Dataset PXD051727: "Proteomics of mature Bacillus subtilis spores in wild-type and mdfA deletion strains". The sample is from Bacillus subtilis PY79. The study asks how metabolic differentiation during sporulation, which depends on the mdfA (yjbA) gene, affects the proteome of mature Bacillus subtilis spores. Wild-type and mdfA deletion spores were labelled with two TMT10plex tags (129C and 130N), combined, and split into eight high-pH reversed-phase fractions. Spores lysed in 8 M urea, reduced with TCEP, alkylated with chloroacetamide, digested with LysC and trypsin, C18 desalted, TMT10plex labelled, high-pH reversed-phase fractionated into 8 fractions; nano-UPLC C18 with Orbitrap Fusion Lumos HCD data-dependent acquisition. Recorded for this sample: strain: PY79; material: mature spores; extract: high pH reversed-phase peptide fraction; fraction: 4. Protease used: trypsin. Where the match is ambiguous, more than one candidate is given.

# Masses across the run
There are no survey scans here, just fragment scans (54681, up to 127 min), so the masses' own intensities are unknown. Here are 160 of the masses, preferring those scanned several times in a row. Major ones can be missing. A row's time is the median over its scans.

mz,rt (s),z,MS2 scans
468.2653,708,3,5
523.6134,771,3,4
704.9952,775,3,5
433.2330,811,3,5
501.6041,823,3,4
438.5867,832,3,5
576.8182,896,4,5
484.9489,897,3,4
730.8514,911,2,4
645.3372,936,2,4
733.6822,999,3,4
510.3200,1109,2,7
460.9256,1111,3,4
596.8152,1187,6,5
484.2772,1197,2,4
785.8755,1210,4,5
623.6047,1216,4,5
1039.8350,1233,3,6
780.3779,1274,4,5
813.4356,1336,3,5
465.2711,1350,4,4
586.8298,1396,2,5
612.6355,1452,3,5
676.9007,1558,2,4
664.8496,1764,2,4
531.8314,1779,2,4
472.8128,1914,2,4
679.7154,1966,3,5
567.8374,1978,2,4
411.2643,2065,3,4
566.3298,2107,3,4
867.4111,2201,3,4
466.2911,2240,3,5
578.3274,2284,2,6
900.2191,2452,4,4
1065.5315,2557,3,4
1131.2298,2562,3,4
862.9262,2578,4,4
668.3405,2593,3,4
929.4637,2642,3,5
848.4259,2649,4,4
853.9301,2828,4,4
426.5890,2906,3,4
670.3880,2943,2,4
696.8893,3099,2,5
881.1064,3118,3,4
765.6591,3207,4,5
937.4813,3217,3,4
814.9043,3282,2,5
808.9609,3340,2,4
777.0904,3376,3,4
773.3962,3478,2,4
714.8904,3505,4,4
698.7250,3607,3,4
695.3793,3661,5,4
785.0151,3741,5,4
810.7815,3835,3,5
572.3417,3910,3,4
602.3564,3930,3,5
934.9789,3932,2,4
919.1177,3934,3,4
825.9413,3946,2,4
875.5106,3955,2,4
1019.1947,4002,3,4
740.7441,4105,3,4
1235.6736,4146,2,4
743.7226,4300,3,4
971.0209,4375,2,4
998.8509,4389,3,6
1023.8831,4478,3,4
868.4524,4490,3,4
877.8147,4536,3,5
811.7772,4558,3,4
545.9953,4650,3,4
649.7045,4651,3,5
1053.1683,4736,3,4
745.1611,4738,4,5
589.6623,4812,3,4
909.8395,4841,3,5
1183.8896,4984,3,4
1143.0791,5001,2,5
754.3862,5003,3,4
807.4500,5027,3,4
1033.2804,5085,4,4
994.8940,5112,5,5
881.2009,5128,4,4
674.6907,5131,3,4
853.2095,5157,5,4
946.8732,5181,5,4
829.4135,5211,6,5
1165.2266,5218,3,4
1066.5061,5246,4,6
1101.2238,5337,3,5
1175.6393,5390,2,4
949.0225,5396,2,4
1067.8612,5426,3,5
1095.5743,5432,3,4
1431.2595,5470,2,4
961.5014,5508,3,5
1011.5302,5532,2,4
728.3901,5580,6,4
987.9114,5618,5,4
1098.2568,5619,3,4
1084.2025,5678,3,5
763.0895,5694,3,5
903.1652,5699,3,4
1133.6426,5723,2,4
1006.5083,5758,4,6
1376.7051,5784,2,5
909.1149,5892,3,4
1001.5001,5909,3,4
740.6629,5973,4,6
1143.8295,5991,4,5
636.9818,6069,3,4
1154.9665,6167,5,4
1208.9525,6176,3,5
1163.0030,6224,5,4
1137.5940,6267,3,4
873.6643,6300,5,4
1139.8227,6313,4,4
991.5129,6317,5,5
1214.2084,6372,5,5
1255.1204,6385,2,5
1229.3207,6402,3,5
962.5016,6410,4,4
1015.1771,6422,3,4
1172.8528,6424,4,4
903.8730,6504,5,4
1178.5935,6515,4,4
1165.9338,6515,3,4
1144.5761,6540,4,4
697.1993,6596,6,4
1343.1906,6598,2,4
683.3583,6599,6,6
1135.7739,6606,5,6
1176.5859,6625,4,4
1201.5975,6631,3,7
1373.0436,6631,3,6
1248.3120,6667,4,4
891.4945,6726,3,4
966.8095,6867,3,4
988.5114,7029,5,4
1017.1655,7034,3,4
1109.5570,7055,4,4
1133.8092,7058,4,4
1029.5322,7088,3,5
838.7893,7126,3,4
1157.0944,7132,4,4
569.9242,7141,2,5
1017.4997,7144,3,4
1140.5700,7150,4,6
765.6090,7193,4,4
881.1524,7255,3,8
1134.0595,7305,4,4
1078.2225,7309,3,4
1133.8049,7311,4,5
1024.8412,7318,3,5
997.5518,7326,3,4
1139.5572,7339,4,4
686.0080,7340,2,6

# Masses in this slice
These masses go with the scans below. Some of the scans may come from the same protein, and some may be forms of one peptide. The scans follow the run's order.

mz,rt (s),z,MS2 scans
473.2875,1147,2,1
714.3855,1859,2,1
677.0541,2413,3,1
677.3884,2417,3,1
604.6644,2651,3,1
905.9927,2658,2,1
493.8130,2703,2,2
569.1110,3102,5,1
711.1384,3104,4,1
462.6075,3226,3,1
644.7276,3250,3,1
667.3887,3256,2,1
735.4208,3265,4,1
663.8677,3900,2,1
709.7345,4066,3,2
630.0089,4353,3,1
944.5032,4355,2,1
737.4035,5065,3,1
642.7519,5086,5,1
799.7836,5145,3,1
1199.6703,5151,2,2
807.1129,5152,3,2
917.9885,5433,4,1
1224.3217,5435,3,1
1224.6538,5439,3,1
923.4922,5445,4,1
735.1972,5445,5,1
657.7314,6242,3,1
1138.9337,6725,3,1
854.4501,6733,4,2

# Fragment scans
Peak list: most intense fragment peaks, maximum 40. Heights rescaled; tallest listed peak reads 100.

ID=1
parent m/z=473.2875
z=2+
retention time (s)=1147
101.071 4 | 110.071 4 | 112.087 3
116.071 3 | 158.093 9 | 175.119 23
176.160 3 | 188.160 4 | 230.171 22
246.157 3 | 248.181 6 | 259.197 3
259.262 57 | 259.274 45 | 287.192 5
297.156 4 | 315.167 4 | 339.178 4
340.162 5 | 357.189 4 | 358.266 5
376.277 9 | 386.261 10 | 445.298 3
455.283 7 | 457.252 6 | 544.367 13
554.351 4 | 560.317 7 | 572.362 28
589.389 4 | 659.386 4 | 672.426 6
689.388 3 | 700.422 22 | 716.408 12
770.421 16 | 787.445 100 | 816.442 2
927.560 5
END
Possible sequences:
  (+229.16)-GVSVQAR	99%
From: Beta-galactosidase GanA (ganA, O07012)
What each peak is: immonium Q 101.07; immonium R-NH3 112.09; y1-NH3 158.09; y1 175.12; whole tag 230.17; y2 246.16; a1 259.20; b1 287.19; int SVQ-H2O 297.16; int SVQ 315.17; y3-NH3 357.19; a2 358.27; b2 386.26; a3 445.30; b3-H2O 455.28; a4 544.37; b4-H2O 554.35; y5 560.32; b4 572.36; y6 659.39; a5 672.43; b5 700.42

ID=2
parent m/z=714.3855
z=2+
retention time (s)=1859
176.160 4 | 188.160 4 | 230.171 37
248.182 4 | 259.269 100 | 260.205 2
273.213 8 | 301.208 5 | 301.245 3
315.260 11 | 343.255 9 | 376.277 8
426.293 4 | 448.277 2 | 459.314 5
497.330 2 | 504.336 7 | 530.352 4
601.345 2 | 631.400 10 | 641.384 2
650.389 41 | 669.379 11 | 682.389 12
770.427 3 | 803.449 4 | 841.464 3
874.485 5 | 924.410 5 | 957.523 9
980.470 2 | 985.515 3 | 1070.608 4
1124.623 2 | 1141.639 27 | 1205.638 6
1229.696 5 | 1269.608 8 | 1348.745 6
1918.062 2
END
Possible sequences:
  (+229.16)-LM(+15.99)AGDTAM(+15.99)K(+229.16)	90%
From: Acyl-CoA dehydrogenase (acdA, P45867)
What each peak is: whole tag 230.17; a1 315.26; b1 343.26; y1 376.28; b2-CH4SO 426.29; y2-CH4SO 459.31; b3-CH4SO 497.33; y3-CH4SO 530.35; y4-CH4SO 631.40; b5-CH4SO 669.38; precursor-CH4SO(2+) 682.39; b6-CH4SO 770.43; y6-CH4SO 803.45; b7-CH4SO 841.46; y7-CH4SO 874.49

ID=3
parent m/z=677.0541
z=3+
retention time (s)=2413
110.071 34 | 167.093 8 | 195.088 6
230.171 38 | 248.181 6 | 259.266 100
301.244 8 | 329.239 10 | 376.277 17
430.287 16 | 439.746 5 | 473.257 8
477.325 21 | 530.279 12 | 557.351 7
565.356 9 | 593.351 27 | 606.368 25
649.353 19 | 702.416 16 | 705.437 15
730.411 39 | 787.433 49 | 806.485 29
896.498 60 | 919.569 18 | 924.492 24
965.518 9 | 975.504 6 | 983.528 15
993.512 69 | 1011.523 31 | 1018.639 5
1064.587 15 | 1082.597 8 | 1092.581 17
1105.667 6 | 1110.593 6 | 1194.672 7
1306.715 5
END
Possible sequences:
  (+229.16)-VTYHGHSVITVETK(+229.16)	99%
From: UPF0173 metal-dependent hydrolase YtkL (ytkL, Q795U4)
What each peak is: immonium H 110.07; int HG-CO 167.09; int HG 195.09; whole tag 230.17; a1 301.24; b1 329.24; y1 376.28; b2 430.29; y2 477.33; a3 565.36; b3 593.35; y3 606.37; a4 702.42; y4 705.44; b4 730.41; b5 787.43; y5 806.49; a6 896.50; y6 919.57; b6 924.49; a7 983.53; b7-H2O 993.51; b7 1011.52; y7 1018.64; a8 1082.60; b8-H2O 1092.58; y8 1105.67; b8 1110.59; b10-H2O 1306.72

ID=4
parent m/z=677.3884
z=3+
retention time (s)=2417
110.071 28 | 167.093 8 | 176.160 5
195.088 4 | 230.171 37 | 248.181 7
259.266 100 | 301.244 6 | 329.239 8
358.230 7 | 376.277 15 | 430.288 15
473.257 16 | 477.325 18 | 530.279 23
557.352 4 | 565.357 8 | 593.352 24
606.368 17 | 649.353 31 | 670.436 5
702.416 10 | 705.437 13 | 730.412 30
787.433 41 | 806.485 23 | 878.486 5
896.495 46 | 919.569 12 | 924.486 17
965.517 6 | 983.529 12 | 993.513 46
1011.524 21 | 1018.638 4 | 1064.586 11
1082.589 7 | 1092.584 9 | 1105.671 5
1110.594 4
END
Possible sequences:
  (+229.16)-VTYHGHSVITVETK(+229.16) isolated at M+1	99%
From: UPF0173 metal-dependent hydrolase YtkL (ytkL, Q795U4)
What each peak is: immonium H 110.07; int HG-CO 167.09; int HG 195.09; whole tag 230.17; a1 301.24; b1 329.24; y1 376.28; b2 430.29; y2 477.33; a3 565.36; b3 593.35; y3 606.37; a4 702.42; y4 705.44; b4 730.41; b5 787.43; y5 806.49; a6 896.50; y6 919.57; b6 924.49; a7 983.53; b7-H2O 993.51; b7 1011.52; y7 1018.64; b8-H2O 1092.58; y8 1105.67; b8 1110.59

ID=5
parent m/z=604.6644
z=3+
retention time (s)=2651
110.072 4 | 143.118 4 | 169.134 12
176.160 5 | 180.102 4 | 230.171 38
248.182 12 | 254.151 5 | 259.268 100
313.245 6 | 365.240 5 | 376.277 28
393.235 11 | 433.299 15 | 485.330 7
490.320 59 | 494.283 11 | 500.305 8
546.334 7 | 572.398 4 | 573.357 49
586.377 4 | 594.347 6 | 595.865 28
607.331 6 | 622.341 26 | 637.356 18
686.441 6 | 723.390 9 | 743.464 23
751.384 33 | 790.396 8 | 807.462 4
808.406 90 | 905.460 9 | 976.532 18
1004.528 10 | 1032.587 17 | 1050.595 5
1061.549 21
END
Possible sequences:
  (+229.16)-YTQEGPVGLM(+15.99)GGK(+229.16) isolated at M+1	99%
From: FMN-dependent NADH:quinone oxidoreductase 1 (azoR1, O35022)
What each peak is: whole tag 230.17; int GPV 254.15; a1 365.24; y1 376.28; b1 393.24; y2 433.30; y3 490.32; b2 494.28; y4-CH4SO 573.36; a3 594.35; b3 622.34; y4 637.36; y5-CH4SO 686.44; a4 723.39; y6-CH4SO 743.46; b4 751.38; b5-H2O 790.40; y6 807.46; b5 808.41; b6 905.46; a7 976.53; b7 1004.53; b8 1061.55

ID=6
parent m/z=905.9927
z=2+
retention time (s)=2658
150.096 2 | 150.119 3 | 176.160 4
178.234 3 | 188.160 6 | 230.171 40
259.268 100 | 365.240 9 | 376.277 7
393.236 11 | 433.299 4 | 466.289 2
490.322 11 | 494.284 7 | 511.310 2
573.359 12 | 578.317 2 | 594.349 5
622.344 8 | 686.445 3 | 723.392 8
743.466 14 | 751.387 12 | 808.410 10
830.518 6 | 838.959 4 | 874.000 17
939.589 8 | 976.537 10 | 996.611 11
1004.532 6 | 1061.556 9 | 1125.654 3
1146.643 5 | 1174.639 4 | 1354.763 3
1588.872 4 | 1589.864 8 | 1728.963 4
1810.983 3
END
Possible sequences:
  (+229.16)-YTQEGPVGLM(+15.99)GGK(+229.16)	99%
From: FMN-dependent NADH:quinone oxidoreductase 1 (azoR1, O35022)
What each peak is: whole tag 230.17; a1 365.24; y1 376.28; b1 393.24; y2 433.30; a2 466.29; y3 490.32; b2 494.28; y4-CH4SO 573.36; a3 594.35; b3 622.34; y5-CH4SO 686.45; a4 723.39; y6-CH4SO 743.47; b4 751.39; b5 808.41; precursor-CH4SO(2+) 874.00; y8-CH4SO 939.59; a7 976.54; y9-CH4SO 996.61; b7 1004.53; b8 1061.56; y10-CH4SO 1125.65; a9 1146.64; b9 1174.64; y12-CH4SO 1354.76; precursor 1810.98

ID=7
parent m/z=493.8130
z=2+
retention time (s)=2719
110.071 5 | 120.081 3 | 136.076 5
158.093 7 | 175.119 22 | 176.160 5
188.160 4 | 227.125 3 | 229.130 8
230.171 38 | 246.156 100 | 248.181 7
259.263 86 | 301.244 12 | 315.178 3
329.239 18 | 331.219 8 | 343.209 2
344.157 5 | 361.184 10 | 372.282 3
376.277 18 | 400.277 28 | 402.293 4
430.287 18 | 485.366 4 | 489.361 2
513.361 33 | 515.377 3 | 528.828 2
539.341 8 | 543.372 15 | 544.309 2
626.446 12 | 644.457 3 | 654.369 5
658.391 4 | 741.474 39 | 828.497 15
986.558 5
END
Possible sequences:
  (+229.16)-VALLN(+0.98)AR	99%
From: FMN-dependent NADH:quinone oxidoreductase 1 (azoR1, O35022)
What each peak is: y1-NH3 158.09; y1 175.12; y2-NH3 229.13; whole tag 230.17; y2 246.16; a1 301.24; b1 329.24; y3-NH3 344.16; y3 361.18; a2 372.28; b2 400.28; a3 485.37; b3 513.36; b4 626.45; y6 658.39; b5 741.47

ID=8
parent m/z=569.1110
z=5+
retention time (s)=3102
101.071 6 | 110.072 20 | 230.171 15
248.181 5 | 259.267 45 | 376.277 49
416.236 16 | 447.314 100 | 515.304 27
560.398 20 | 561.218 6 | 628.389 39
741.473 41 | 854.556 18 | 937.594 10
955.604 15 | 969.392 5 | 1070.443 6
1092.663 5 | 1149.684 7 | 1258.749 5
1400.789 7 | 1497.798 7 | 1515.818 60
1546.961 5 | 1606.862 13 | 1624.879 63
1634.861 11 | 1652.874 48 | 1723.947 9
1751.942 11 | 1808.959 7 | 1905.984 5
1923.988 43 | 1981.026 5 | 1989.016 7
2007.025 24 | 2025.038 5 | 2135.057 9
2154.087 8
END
Possible sequences:
  (+229.16)-ADVILLTHGHNDHVGDTEQIAK(+229.16)	99%
From: UPF0173 metal-dependent hydrolase YtkL (ytkL, Q795U4)
What each peak is: immonium Q 101.07; immonium H 110.07; whole tag 230.17; y1 376.28; b2 416.24; y2 447.31; b3 515.30; y3 560.40; b4 628.39; b5 741.47; b6 854.56; b7-H2O 937.59; b7 955.60; b8 1092.66; b9 1149.68; b11 1400.79; b12-H2O 1497.80; b12 1515.82; a13 1624.88; b13-H2O 1634.86; b13 1652.87; a14 1723.95; b14 1751.94; b15 1808.96; b16-H2O 1905.98; b16 1923.99; b17-H2O 2007.03; b17 2025.04; b18 2154.09

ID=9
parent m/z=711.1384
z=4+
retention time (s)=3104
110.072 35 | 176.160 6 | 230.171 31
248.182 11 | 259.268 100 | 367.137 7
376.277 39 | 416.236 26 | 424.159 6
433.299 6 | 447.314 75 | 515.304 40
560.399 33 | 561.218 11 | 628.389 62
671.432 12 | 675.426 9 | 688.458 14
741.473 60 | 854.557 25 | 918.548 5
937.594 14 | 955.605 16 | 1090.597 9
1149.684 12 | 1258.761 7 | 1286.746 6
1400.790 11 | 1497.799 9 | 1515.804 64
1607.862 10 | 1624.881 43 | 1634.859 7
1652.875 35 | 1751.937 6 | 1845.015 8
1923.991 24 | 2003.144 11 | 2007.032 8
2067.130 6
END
The same neutral mass as scan 8, at another charge and at about the same time. The peaks in common include that scan's b11, b12, b13, b14, b16, y1, y2 and y3.
Possible sequences:
  (+229.16)-ADVILLTHGHNDHVGDTEQIAK(+229.16)	99%
From: UPF0173 metal-dependent hydrolase YtkL (ytkL, Q795U4)
What each peak is: immonium H 110.07; whole tag 230.17; int HND 367.14; y1 376.28; b2 416.24; int GHND 424.16; y2 447.31; b3 515.30; y3 560.40; b4 628.39; y4-NH3 671.43; y4 688.46; b5 741.47; b6 854.56; y6 918.55; b7-H2O 937.59; b7 955.61; y8 1090.60; b9 1149.68; b10 1286.75; b11 1400.79; b12-H2O 1497.80; b12 1515.80; a13 1624.88; b13-H2O 1634.86; b13 1652.88; b14 1751.94; b16 1923.99; b17-H2O 2007.03

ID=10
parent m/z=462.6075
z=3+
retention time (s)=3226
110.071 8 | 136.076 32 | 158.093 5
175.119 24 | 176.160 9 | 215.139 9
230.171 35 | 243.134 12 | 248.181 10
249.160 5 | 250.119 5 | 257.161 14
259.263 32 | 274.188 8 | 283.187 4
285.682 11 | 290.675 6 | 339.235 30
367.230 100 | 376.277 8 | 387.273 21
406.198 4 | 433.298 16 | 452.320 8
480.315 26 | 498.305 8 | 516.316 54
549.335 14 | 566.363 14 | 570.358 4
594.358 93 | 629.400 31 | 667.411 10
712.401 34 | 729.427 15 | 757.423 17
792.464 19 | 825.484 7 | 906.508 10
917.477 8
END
Possible sequences:
  (+229.16)-HINYLEIVR	99%
From: UPF0053 protein YrkA (yrkA, P54428)
What each peak is: immonium H 110.07; immonium Y 136.08; y1-NH3 158.09; y1 175.12; int LE-CO 215.14; whole tag 230.17; int LE 243.13; y2-NH3 257.16; y2 274.19; a1 339.24; b1 367.23; y3 387.27; int YLE 406.20; a2 452.32; b2 480.32; y4-H2O 498.31; y4 516.32; a3 566.36; b3 594.36; y5 629.40; a4 729.43; b4 757.42; y6 792.46; y7 906.51

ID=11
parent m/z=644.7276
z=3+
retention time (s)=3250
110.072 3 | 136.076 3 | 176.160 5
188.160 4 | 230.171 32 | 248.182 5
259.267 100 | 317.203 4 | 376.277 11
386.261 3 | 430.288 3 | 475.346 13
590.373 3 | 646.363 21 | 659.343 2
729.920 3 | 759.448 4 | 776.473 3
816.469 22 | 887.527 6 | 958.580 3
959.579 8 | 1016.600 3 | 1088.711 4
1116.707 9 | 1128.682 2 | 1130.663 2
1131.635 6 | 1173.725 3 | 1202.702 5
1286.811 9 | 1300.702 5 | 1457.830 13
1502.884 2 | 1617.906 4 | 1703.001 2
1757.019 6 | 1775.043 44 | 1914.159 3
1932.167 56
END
Possible sequences:
  (+229.16)-SLTDIK(+229.16)PEDVK(+229.16)	99%
From: UPF0173 metal-dependent hydrolase YtkL (ytkL, Q795U4)
What each peak is: whole tag 230.17; b1 317.20; y1 376.28; b2 430.29; y2 475.35; y3 590.37; b4 646.36; b5 759.45; y5 816.47; a6 1088.71; b6 1116.71; y6 1173.73; y7 1286.81; b9 1457.83; y9 1502.88; precursor 1932.17

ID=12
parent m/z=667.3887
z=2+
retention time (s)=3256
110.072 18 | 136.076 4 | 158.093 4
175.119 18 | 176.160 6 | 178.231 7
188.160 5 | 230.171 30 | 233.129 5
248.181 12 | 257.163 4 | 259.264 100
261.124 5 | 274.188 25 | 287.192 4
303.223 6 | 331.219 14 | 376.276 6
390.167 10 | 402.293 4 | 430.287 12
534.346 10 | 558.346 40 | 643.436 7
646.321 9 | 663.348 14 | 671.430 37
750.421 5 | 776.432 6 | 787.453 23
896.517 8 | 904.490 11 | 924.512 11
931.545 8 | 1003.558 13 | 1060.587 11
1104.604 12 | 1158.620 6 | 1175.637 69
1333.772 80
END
Possible sequences:
  (+229.16)-TVQLPYEVR	99%
From: Uncharacterized protein YpqA (ypqA, P50836)
What each peak is: immonium Y 136.08; y1-NH3 158.09; y1 175.12; whole tag 230.17; y2-NH3 257.16; y2 274.19; a1 303.22; b1 331.22; int PYE 390.17; a2 402.29; b2 430.29; b3 558.35; a4 643.44; y5-NH3 646.32; y5 663.35; b4 671.43; y6 776.43; y7 904.49; b6 931.55; y8 1003.56; b7 1060.59; precursor 1333.77

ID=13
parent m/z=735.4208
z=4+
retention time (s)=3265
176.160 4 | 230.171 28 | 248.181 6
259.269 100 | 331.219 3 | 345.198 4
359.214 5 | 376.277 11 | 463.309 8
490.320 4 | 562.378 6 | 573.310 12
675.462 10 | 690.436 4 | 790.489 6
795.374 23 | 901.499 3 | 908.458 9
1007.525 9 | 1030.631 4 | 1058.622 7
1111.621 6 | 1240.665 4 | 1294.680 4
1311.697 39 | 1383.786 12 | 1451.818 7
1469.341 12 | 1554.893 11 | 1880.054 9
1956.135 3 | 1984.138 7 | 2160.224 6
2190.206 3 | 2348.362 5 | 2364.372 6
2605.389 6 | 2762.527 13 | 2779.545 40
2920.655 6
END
Possible sequences: no reliable match
Several fragments fit a peptide of similar m/z: (+229.16)-DLDQK(+229.16)PLDK(+229.16)NEYTSLNK(+229.16) (4+, m/z 735.17): y1 376.28; y2 490.32; b3 573.31; y4 690.44; b5 1058.62; b8 1383.79; y9 1554.89; y12 1880.05; b11 1984.14

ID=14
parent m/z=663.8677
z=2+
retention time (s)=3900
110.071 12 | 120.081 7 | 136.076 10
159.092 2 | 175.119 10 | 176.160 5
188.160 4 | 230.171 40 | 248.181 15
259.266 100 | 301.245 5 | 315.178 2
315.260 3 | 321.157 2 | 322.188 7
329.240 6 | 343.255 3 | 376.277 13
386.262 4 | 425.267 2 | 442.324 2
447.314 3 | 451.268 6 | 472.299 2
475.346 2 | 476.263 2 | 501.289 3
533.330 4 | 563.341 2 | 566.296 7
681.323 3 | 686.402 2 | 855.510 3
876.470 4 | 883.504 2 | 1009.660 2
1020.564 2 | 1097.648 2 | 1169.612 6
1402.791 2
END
Possible sequences:
  (+229.16)-VGFIN(+0.98)DLYR	99%
From: Beta-galactosidase GanA (ganA, O07012)
What each peak is: immonium F 120.08; immonium Y 136.08; y1 175.12; whole tag 230.17; a1 301.25; y2-NH3 321.16; b1 329.24; b2 386.26; y3 451.27; b3 533.33; y4 566.30; y5 681.32; b6 876.47

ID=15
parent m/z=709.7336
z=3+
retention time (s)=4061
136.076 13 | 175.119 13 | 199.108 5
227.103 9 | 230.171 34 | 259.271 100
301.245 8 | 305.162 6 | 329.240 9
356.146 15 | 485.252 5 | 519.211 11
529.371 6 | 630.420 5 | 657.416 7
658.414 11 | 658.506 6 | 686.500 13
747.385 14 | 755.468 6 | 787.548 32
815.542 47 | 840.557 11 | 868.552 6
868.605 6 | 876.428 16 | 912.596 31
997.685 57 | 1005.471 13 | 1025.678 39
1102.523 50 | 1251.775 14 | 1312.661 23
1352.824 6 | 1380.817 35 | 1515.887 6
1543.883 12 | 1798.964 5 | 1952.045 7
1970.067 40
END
Possible sequences:
  (+229.16)-VK(+229.16)EPLPEEYVYFR	99%
From: Alanine dehydrogenase (ald, Q08352)
What each peak is: immonium Y 136.08; y1 175.12; int EP-CO 199.11; int EP 227.10; whole tag 230.17; a1 301.25; y2-NH3 305.16; b1 329.24; int PEE 356.15; y3 485.25; int PEEY 519.21; a2 658.51; b2 686.50; y5 747.39; a3 787.55; b3 815.54; y6 876.43; b4 912.60; a5 997.69; y7 1005.47; b5 1025.68; y8 1102.52; b7 1251.78; y10 1312.66; a8 1352.82; b8 1380.82; a9 1515.89; b9 1543.88; y12 1798.96

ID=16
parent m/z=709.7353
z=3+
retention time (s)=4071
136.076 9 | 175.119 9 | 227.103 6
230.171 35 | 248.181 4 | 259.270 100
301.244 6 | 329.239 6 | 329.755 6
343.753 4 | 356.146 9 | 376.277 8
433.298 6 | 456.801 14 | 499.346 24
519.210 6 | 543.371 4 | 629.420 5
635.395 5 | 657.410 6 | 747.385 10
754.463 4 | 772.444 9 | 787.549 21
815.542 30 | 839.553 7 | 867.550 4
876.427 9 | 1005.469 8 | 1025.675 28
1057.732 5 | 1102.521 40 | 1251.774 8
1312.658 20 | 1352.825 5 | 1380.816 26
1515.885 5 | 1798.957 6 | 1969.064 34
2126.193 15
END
Same precursor as scan 15 and at about the same time. Recurring here: that scan's b8, y1, y5, y6, y7, y8, y10 and y12.
Possible sequences:
  (+229.16)-VK(+229.16)EPLPEEYVYFR	99%
From: Alanine dehydrogenase (ald, Q08352)
What each peak is: immonium Y 136.08; y1 175.12; int EP 227.10; whole tag 230.17; a1 301.24; b1 329.24; b2(2+) 343.75; int PEE 356.15; b4(2+) 456.80; int PEEY 519.21; y5 747.39; b9(2+) 772.44; a3 787.55; b3 815.54; y6 876.43; y7 1005.47; b5 1025.68; y8 1102.52; b7 1251.77; y10 1312.66; a8 1352.83; b8 1380.82; y12 1798.96

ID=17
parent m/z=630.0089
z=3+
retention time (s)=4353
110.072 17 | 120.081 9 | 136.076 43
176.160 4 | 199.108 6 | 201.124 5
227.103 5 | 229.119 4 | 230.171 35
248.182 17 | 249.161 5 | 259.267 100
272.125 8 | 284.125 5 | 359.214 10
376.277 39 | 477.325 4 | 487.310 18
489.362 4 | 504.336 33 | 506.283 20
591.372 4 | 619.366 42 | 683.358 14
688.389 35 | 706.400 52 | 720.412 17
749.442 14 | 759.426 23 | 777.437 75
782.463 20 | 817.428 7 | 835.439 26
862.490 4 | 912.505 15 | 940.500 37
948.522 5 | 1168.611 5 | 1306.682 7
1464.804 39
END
Possible sequences:
  (+229.16)-EFLSAYIDTDQK(+229.16)	99%
From: UPF0053 protein YrkA (yrkA, P54428)
What each peak is: immonium F 120.08; immonium Y 136.08; int LS 201.12; int ID 229.12; whole tag 230.17; b1 359.21; y1 376.28; y2-NH3 487.31; y2 504.34; b2 506.28; a3 591.37; b3 619.37; y10-NH3(2+) 683.36; b4-H2O 688.39; b4 706.40; y4 720.41; a5 749.44; b5-H2O 759.43; b5 777.44; y5-H2O 817.43; y5 835.44; a6 912.51; b6 940.50; y6 948.52; b8 1168.61

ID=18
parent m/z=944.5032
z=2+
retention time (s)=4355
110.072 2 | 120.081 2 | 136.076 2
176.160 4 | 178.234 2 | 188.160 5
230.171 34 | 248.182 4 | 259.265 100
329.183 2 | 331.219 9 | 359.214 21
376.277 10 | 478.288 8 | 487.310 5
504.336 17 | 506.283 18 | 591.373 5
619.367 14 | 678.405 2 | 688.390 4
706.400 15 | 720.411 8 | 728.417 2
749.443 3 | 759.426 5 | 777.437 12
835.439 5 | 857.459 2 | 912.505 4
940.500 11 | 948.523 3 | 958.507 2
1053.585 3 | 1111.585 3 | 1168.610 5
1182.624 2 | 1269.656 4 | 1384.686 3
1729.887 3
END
The same neutral mass as scan 17, at another charge and at about the same time. Recurring here: that scan's b5, b6, b8, y1, y2, y4, y5 and y6.
Possible sequences:
  (+229.16)-EFLSAYIDTDQK(+229.16)	90%
From: UPF0053 protein YrkA (yrkA, P54428)
What each peak is: immonium F 120.08; immonium Y 136.08; whole tag 230.17; a1 331.22; b1 359.21; y1 376.28; a2 478.29; y2-NH3 487.31; y2 504.34; b2 506.28; a3 591.37; b3 619.37; a4 678.41; b4-H2O 688.39; b4 706.40; y4 720.41; a5 749.44; b5-H2O 759.43; b5 777.44; y5 835.44; a6 912.51; b6 940.50; y6 948.52; b7 1053.59; y7 1111.59; b8 1168.61; y8 1182.62; b9 1269.66; b10 1384.69

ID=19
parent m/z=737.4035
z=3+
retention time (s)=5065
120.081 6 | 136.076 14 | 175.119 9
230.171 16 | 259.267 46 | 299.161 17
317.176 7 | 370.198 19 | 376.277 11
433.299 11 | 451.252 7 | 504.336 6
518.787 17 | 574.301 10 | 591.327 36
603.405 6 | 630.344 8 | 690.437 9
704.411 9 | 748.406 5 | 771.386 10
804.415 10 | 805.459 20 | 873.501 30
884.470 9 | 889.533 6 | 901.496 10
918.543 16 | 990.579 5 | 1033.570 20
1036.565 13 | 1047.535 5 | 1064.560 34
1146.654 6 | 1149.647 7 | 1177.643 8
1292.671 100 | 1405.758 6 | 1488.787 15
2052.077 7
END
Possible sequences:
  (+229.16)-ERDTGLYIDITIPATFR	99%
From: Uncharacterized protein YpqA (ypqA, P50836)
What each peak is: immonium F 120.08; immonium Y 136.08; y1 175.12; whole tag 230.17; b6(2+) 451.25; y5-NH3 574.30; y5 591.33; b3 630.34; y6 704.41; b5-NH3 771.39; y7 805.46; a6 873.50; b6-NH3 884.47; b6 901.50; y8 918.54; y9 1033.57; a7 1036.57; b7-NH3 1047.54; b7 1064.56; y10 1146.65; a8 1149.65; b8 1177.64; b9 1292.67; b10 1405.76; b11-H2O 1488.79

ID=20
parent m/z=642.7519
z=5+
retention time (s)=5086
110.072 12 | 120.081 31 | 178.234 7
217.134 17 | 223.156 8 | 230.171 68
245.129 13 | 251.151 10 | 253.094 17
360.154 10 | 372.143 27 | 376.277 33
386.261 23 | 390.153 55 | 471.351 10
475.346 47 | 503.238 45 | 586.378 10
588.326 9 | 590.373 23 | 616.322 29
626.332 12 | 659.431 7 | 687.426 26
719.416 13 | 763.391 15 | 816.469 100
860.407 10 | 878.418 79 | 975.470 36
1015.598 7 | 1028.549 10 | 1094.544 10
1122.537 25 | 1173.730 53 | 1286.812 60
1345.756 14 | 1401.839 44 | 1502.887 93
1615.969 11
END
Relative to scan 11, this peptide measures about 1277.56 Da heavier. The peaks in common include that scan's y1, y2, y3, y5, y6, y7 and y9.
Possible sequences:
  DHHIIFDPFLTGNSLTDIK(+229.16)PEDVK(+229.16)	99%
From: UPF0173 metal-dependent hydrolase YtkL (ytkL, Q795U4)
What each peak is: immonium H 110.07; immonium F 120.08; int PF-CO 217.13; int HI-CO 223.16; whole tag 230.17; int PF 245.13; int HI 251.15; b2 253.09; int FDP 360.15; b3-H2O 372.14; y1 376.28; b3 390.15; int IK(+229.16) 471.35; y2 475.35; b4 503.24; int DIK(+229.16) 586.38; a5 588.33; y3 590.37; b5 616.32; int TDIK(+229.16) 687.43; y4 719.42; b6 763.39; y5 816.47; b7-H2O 860.41; b7 878.42; b8 975.47; a9 1094.54; b9 1122.54; y6 1173.73; y7 1286.81; y8 1401.84; y9 1502.89; y10 1615.97

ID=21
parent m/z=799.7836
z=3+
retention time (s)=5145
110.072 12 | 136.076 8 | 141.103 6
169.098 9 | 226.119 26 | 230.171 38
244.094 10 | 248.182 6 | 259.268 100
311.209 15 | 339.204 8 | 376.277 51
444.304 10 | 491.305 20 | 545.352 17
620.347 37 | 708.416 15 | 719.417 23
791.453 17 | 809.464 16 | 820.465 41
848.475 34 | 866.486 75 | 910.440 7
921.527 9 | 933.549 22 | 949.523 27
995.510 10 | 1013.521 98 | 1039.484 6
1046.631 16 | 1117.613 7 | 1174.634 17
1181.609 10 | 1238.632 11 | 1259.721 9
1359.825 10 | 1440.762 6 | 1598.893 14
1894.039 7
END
Possible sequences:
  (+229.16)-TITYTGM(+15.99)PAGILLTVEDK(+229.16)	99%
From: UPF0173 metal-dependent hydrolase YtkL (ytkL, Q795U4)
What each peak is: immonium Y 136.08; int PA-CO 141.10; int PA 169.10; int PAG 226.12; whole tag 230.17; int PAGI 339.20; y1 376.28; b2 444.30; y2 491.31; b3 545.35; y3 620.35; b4 708.42; y4 719.42; b5-H2O 791.45; b5 809.46; y5 820.47; b6-H2O 848.48; b6 866.49; y6 933.55; b7-CH4SO 949.52; b7-H2O 995.51; b7 1013.52; y7 1046.63; b9-CH4SO 1117.61; b10-CH4SO 1174.63; b9 1181.61; b10 1238.63

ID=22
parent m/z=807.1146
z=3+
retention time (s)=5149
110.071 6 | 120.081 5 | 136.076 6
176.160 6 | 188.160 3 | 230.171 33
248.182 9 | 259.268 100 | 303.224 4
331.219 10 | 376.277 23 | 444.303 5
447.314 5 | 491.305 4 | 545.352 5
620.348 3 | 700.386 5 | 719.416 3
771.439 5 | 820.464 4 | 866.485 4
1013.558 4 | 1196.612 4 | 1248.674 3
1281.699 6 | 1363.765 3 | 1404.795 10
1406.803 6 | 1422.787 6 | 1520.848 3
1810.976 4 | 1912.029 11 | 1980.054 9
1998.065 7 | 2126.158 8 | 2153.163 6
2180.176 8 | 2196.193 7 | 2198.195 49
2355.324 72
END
Possible sequences: unassigned

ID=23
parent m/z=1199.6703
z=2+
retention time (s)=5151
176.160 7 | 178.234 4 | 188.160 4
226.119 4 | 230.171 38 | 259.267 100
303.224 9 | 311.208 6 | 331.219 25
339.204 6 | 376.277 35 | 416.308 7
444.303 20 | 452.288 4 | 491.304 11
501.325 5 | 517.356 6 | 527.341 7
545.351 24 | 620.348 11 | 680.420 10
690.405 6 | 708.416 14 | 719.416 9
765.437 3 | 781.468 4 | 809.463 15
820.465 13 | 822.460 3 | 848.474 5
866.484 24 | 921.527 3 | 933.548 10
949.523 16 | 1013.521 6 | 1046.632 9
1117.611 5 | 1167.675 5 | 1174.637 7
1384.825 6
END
Possible sequences:
  (+229.16)-TITYTGM(+15.99)PAGILLTVEDK(+229.16) isolated at M+1	99%
From: UPF0173 metal-dependent hydrolase YtkL (ytkL, Q795U4)
What each peak is: int PAG 226.12; whole tag 230.17; a1 303.22; b1 331.22; int PAGI 339.20; y1 376.28; a2 416.31; b2 444.30; int PAGIL 452.29; y2 491.30; a3 517.36; b3-H2O 527.34; b3 545.35; y3 620.35; a4 680.42; b4-H2O 690.41; b4 708.42; y4 719.42; a5 781.47; b5 809.46; y5 820.47; b6-H2O 848.47; b6 866.48; y6 933.55; b7-CH4SO 949.52; b7 1013.52; y7 1046.63; b9-CH4SO 1117.61; b10-CH4SO 1174.64; y11 1384.83

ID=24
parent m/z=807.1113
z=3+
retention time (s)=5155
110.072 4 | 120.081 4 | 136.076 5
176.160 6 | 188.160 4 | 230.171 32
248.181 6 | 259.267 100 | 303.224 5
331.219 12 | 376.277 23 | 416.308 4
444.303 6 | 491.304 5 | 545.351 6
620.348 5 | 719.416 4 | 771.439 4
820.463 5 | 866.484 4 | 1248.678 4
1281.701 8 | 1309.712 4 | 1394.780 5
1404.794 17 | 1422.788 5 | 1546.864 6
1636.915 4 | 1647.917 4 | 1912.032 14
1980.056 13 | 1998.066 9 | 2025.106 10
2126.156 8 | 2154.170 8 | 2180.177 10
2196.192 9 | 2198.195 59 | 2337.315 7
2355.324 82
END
Possible sequences: no peptide assigned

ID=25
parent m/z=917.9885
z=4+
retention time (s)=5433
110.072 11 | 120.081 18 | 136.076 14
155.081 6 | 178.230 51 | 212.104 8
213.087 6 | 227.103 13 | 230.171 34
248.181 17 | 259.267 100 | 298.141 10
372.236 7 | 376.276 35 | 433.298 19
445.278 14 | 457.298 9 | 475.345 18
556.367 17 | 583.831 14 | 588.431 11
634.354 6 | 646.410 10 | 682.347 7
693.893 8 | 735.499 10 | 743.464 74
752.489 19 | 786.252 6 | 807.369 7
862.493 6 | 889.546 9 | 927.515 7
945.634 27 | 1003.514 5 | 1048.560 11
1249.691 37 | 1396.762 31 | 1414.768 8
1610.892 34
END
Possible sequences:
  (+229.16)-QVVPVHYNTFPVIEQDPEAFADSLPGGVGK(+229.16)	90%
From: UPF0173 metal-dependent hydrolase YtkL (ytkL, Q795U4)
What each peak is: immonium H 110.07; immonium F 120.08; immonium Y 136.08; int PG 155.08; int PGG 212.10; int DP 213.09; int PE 227.10; whole tag 230.17; int PEA 298.14; y6(2+) 372.24; y1 376.28; y2 433.30; b6(2+) 445.28; b2 457.30; b3 556.37; b8(2+) 583.83; b9(2+) 634.35; y5 646.41; int PVIEQD 682.35; y6 743.46; b5 752.49; b13(2+) 862.49; b6 889.55; b16(2+) 1048.56; b9-H2O 1249.69; b10-H2O 1396.76; b10 1414.77; b12 1610.89

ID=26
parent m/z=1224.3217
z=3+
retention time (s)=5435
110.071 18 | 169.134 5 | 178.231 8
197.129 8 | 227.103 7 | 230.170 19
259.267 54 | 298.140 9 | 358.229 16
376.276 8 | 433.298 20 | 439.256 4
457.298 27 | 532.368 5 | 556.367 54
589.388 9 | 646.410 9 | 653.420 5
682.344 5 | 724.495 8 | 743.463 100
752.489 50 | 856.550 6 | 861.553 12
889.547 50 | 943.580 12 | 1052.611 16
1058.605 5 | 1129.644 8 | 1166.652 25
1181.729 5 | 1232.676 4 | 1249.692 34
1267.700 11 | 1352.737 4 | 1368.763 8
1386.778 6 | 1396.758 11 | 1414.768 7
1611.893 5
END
Possible sequences:
  (+229.16)-QVVPVHYNTFPVIEQDPEAFADSLPGGVGK(+229.16) isolated at M+2	98%
From: UPF0173 metal-dependent hydrolase YtkL (ytkL, Q795U4)
What each peak is: immonium H 110.07; int VP-CO 169.13; int VP 197.13; int PE 227.10; whole tag 230.17; int PEA 298.14; b1 358.23; y1 376.28; y2 433.30; int PVIE 439.26; b2 457.30; y3 532.37; b3 556.37; y4 589.39; y5 646.41; b4 653.42; int PVIEQD 682.34; a5 724.50; y6 743.46; b5 752.49; y7 856.55; a6 861.55; b6 889.55; y8 943.58; b7 1052.61; y9 1058.61; y10 1129.64; b8 1166.65; b9-H2O 1249.69; b9 1267.70; a10 1386.78; b10-H2O 1396.76; b10 1414.77

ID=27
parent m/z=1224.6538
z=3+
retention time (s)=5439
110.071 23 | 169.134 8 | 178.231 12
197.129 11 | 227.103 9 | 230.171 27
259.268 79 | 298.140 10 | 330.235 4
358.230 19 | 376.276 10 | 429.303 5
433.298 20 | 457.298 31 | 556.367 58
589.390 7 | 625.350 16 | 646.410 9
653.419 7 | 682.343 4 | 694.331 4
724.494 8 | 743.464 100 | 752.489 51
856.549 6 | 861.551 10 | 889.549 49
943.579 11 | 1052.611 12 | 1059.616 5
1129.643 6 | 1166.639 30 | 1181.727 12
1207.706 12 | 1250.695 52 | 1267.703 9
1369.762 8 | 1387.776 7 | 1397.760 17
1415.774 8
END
Possible sequences:
  (+229.16)-QVVPVHYNTFPVIEQDPEAFADSLPGGVGK(+229.16) isolated at M+3	98%
From: UPF0173 metal-dependent hydrolase YtkL (ytkL, Q795U4)
What each peak is: immonium H 110.07; int VP-CO 169.13; int VP 197.13; int PE 227.10; whole tag 230.17; int PEA 298.14; a1 330.24; b1 358.23; y1 376.28; a2 429.30; y2 433.30; b2 457.30; b3 556.37; y4 589.39; b9-H2O(2+) 625.35; y5 646.41; b4 653.42; int PVIEQD 682.34; a5 724.49; y6 743.46; b5 752.49; y7 856.55; a6 861.55; b6 889.55; y8 943.58; b7 1052.61; y10 1129.64; b9 1267.70

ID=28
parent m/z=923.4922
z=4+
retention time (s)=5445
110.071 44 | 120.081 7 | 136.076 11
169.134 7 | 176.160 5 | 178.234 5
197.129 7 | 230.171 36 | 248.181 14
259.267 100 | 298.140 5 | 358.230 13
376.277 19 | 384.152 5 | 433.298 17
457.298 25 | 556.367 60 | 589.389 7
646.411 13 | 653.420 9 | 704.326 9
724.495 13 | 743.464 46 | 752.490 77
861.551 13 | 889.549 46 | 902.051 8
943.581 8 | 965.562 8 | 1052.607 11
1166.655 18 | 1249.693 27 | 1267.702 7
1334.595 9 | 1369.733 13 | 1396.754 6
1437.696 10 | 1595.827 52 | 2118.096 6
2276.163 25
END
Against scan 25, the neutral mass is about 22.01 Da heavier. The peaks in common include that scan's b2, b3, b5, b6, y1, y2, y5 and y6.
Possible sequences:
  (+229.16)-QVVPVHYNTFPVIEQDPEAFADSLPGGVGK(+229.16) with a sodium ion in place of a proton (+21.982 Da); the site is not settled	90%
From: UPF0173 metal-dependent hydrolase YtkL (ytkL, Q795U4)
What each peak is: immonium H 110.07; immonium F 120.08; immonium Y 136.08; int VP-CO 169.13; int VP 197.13; whole tag 230.17; int PEA 298.14; b1 358.23; y1 376.28; y2 433.30; b2 457.30; b3 556.37; y4 589.39; y5 646.41; b4 653.42; a5 724.50; y6 743.46; b5 752.49; a6 861.55; b6 889.55; y8 943.58; b7 1052.61; b8 1166.66; b9-H2O 1249.69; b9 1267.70; y12 1369.73; b10-H2O 1396.75; y14 1595.83

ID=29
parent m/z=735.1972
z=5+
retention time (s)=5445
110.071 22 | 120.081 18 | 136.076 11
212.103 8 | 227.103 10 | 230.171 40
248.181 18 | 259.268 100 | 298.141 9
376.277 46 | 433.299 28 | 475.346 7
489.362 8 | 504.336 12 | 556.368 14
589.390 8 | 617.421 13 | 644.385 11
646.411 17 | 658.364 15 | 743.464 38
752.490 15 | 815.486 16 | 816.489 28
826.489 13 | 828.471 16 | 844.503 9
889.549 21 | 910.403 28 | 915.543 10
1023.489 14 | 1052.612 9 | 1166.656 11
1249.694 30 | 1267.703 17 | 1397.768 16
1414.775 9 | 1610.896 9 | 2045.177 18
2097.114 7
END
Possible sequences:
  (+229.16)-QVVPVHYNTFPVIEQDPEAFADSLPGGVGK(+229.16) isolated at M+3	85%
From: UPF0173 metal-dependent hydrolase YtkL (ytkL, Q795U4)
What each peak is: immonium H 110.07; immonium F 120.08; immonium Y 136.08; int PGG 212.10; int PE 227.10; whole tag 230.17; int PEA 298.14; y1 376.28; y2 433.30; b3 556.37; y4 589.39; y5 646.41; y6 743.46; b5 752.49; b6 889.55; b7 1052.61; b8 1166.66; b9-H2O 1249.69; b9 1267.70; b10 1414.78; b12 1610.90

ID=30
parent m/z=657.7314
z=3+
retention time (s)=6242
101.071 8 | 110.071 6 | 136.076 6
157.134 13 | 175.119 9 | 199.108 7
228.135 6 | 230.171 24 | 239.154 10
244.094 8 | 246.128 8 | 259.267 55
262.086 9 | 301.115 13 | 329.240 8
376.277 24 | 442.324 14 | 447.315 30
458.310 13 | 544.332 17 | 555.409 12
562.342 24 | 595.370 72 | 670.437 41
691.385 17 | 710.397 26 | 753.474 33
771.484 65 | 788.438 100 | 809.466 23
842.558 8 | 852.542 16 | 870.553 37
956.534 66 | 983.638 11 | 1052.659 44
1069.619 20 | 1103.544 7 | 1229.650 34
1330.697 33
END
Possible sequences:
  (+229.16)-VILDTVLSIPEDAK(+229.16)	99%
From: Riboflavin biosynthesis protein RibD (ribD, P17618)
What each peak is: whole tag 230.17; b1 329.24; y1 376.28; b2 442.32; y2 447.32; y3-H2O 544.33; b3 555.41; y3 562.34; b4 670.44; y4 691.39; b5-H2O 753.47; b5 771.48; y5 788.44; a6 842.56; b6-H2O 852.54; b6 870.55; b7 983.64; b8-H2O 1052.66

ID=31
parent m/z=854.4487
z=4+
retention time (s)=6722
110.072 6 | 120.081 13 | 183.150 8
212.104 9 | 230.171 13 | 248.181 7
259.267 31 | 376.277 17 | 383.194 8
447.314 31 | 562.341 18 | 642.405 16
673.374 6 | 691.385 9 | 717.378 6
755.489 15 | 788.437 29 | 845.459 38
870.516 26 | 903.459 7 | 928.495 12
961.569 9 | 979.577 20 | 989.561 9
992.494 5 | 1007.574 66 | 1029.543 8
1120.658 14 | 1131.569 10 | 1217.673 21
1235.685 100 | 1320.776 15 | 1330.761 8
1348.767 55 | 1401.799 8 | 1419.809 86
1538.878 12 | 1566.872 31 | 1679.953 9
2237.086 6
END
Possible sequences:
  (+229.16)-LIGELNHIDLAFLPIGDNFTM(+15.99)GPEDAK(+229.16)	90%
From: UPF0173 metal-dependent hydrolase YtkL (ytkL, Q795U4)
What each peak is: immonium H 110.07; immonium F 120.08; whole tag 230.17; y1 376.28; int PIGD 383.19; y2 447.31; y3 562.34; b4 642.41; y4-H2O 673.37; y4 691.39; b5 755.49; y5 788.44; y6 845.46; y7-CH4SO 928.50; b7-NH3 989.56; y7 992.49; y8-CH4SO 1029.54; b9-NH3 1217.67; b10-NH3 1330.76; b11-NH3 1401.80

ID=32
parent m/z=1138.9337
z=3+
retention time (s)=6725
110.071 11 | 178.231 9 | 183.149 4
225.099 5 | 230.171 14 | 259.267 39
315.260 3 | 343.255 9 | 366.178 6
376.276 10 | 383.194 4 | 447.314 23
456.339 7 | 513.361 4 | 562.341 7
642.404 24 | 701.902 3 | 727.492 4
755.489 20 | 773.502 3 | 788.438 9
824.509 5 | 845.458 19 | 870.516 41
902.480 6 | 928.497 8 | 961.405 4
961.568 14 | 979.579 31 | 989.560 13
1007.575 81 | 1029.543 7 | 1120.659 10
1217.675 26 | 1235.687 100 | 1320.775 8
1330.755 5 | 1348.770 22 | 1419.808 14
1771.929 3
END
The same neutral mass as scan 31, in a different charge state and at about the same time. Shared peaks include that scan's b4, b5, y1, y2, y3, y5 and y6.
Possible sequences:
  (+229.16)-LIGELNHIDLAFLPIGDNFTM(+15.99)GPEDAK(+229.16)	90%
From: UPF0173 metal-dependent hydrolase YtkL (ytkL, Q795U4)
What each peak is: immonium H 110.07; whole tag 230.17; a1 315.26; b1 343.26; int HID 366.18; y1 376.28; int PIGD 383.19; y2 447.31; b2 456.34; b3 513.36; y3 562.34; b4 642.40; a5 727.49; b5 755.49; y5 788.44; y6 845.46; y7-CH4SO 928.50; b7-NH3 989.56; y8-CH4SO 1029.54; b9-NH3 1217.68; b10-NH3 1330.76

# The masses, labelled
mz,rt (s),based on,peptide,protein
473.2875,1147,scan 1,(+229.16)-GVSVQAR,ganA
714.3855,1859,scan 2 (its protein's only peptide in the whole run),(+229.16)-LM(+15.99)AGDTAM(+15.99)K(+229.16),acdA (rests on one peptide)
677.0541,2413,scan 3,(+229.16)-VTYHGHSVITVETK(+229.16),ytkL
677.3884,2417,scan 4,(+229.16)-VTYHGHSVITVETK(+229.16) isolated at M+1,ytkL
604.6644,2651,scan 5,(+229.16)-YTQEGPVGLM(+15.99)GGK(+229.16) isolated at M+1,azoR1
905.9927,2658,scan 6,(+229.16)-YTQEGPVGLM(+15.99)GGK(+229.16),azoR1
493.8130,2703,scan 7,(+229.16)-VALLN(+0.98)AR,azoR1
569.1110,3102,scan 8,(+229.16)-ADVILLTHGHNDHVGDTEQIAK(+229.16),ytkL
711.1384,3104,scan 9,(+229.16)-ADVILLTHGHNDHVGDTEQIAK(+229.16),ytkL
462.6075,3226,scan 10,(+229.16)-HINYLEIVR,yrkA
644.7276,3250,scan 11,(+229.16)-SLTDIK(+229.16)PEDVK(+229.16),ytkL
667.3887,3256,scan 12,(+229.16)-TVQLPYEVR,ypqA
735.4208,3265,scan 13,not assigned,-
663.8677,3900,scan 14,(+229.16)-VGFIN(+0.98)DLYR,ganA
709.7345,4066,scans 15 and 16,(+229.16)-VK(+229.16)EPLPEEYVYFR,ald
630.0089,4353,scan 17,(+229.16)-EFLSAYIDTDQK(+229.16),yrkA
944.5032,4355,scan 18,(+229.16)-EFLSAYIDTDQK(+229.16),yrkA
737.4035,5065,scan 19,(+229.16)-ERDTGLYIDITIPATFR,ypqA
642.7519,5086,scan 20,DHHIIFDPFLTGNSLTDIK(+229.16)PEDVK(+229.16),ytkL
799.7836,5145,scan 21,(+229.16)-TITYTGM(+15.99)PAGILLTVEDK(+229.16),ytkL
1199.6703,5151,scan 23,(+229.16)-TITYTGM(+15.99)PAGILLTVEDK(+229.16) isolated at M+1,ytkL
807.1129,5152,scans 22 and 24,not assigned,-
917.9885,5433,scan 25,(+229.16)-QVVPVHYNTFPVIEQDPEAFADSLPGGVGK(+229.16),ytkL
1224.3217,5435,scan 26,(+229.16)-QVVPVHYNTFPVIEQDPEAFADSLPGGVGK(+229.16) isolated at M+2,ytkL
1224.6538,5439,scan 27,(+229.16)-QVVPVHYNTFPVIEQDPEAFADSLPGGVGK(+229.16) isolated at M+3,ytkL
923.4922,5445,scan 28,(+229.16)-QVVPVHYNTFPVIEQDPEAFADSLPGGVGK(+229.16) with a sodium ion in place of a proton (+21.982 Da); the site is not settled,ytkL
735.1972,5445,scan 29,(+229.16)-QVVPVHYNTFPVIEQDPEAFADSLPGGVGK(+229.16) isolated at M+3,ytkL
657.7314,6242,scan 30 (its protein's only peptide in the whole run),(+229.16)-VILDTVLSIPEDAK(+229.16),ribD (rests on one peptide)
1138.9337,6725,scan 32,(+229.16)-LIGELNHIDLAFLPIGDNFTM(+15.99)GPEDAK(+229.16),ytkL
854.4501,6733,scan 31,(+229.16)-LIGELNHIDLAFLPIGDNFTM(+15.99)GPEDAK(+229.16),ytkL

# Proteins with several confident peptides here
- Scans 1 and 14: 2 peptides of Beta-galactosidase GanA (ganA, O07012). These scans cover residues 289-297 and 613-619 of its 672 residues.
- Scans 3, 4, 8, 9, 11, 20, 21, 23, 25, 26, 27, 28, 29, 31 and 32: 7 peptides of UPF0173 metal-dependent hydrolase YtkL (ytkL, Q795U4). These scans cover residues 3-62, 119-136, 152-178 and 188-217 of its 227 residues.
- Scans 5, 6 and 7: 2 peptides of FMN-dependent NADH:quinone oxidoreductase 1 (azoR1, O35022). These scans cover residues 124-136 and 138-144 of its 208 residues.
- Scans 10, 17 and 18: 2 peptides of UPF0053 protein YrkA (yrkA, P54428). These scans cover residues 268-279 and 423-431 of its 434 residues.
- Scans 12 and 19: 2 peptides of Uncharacterized protein YpqA (ypqA, P50836). These scans cover residues 57-73 and 108-116 of its 139 residues.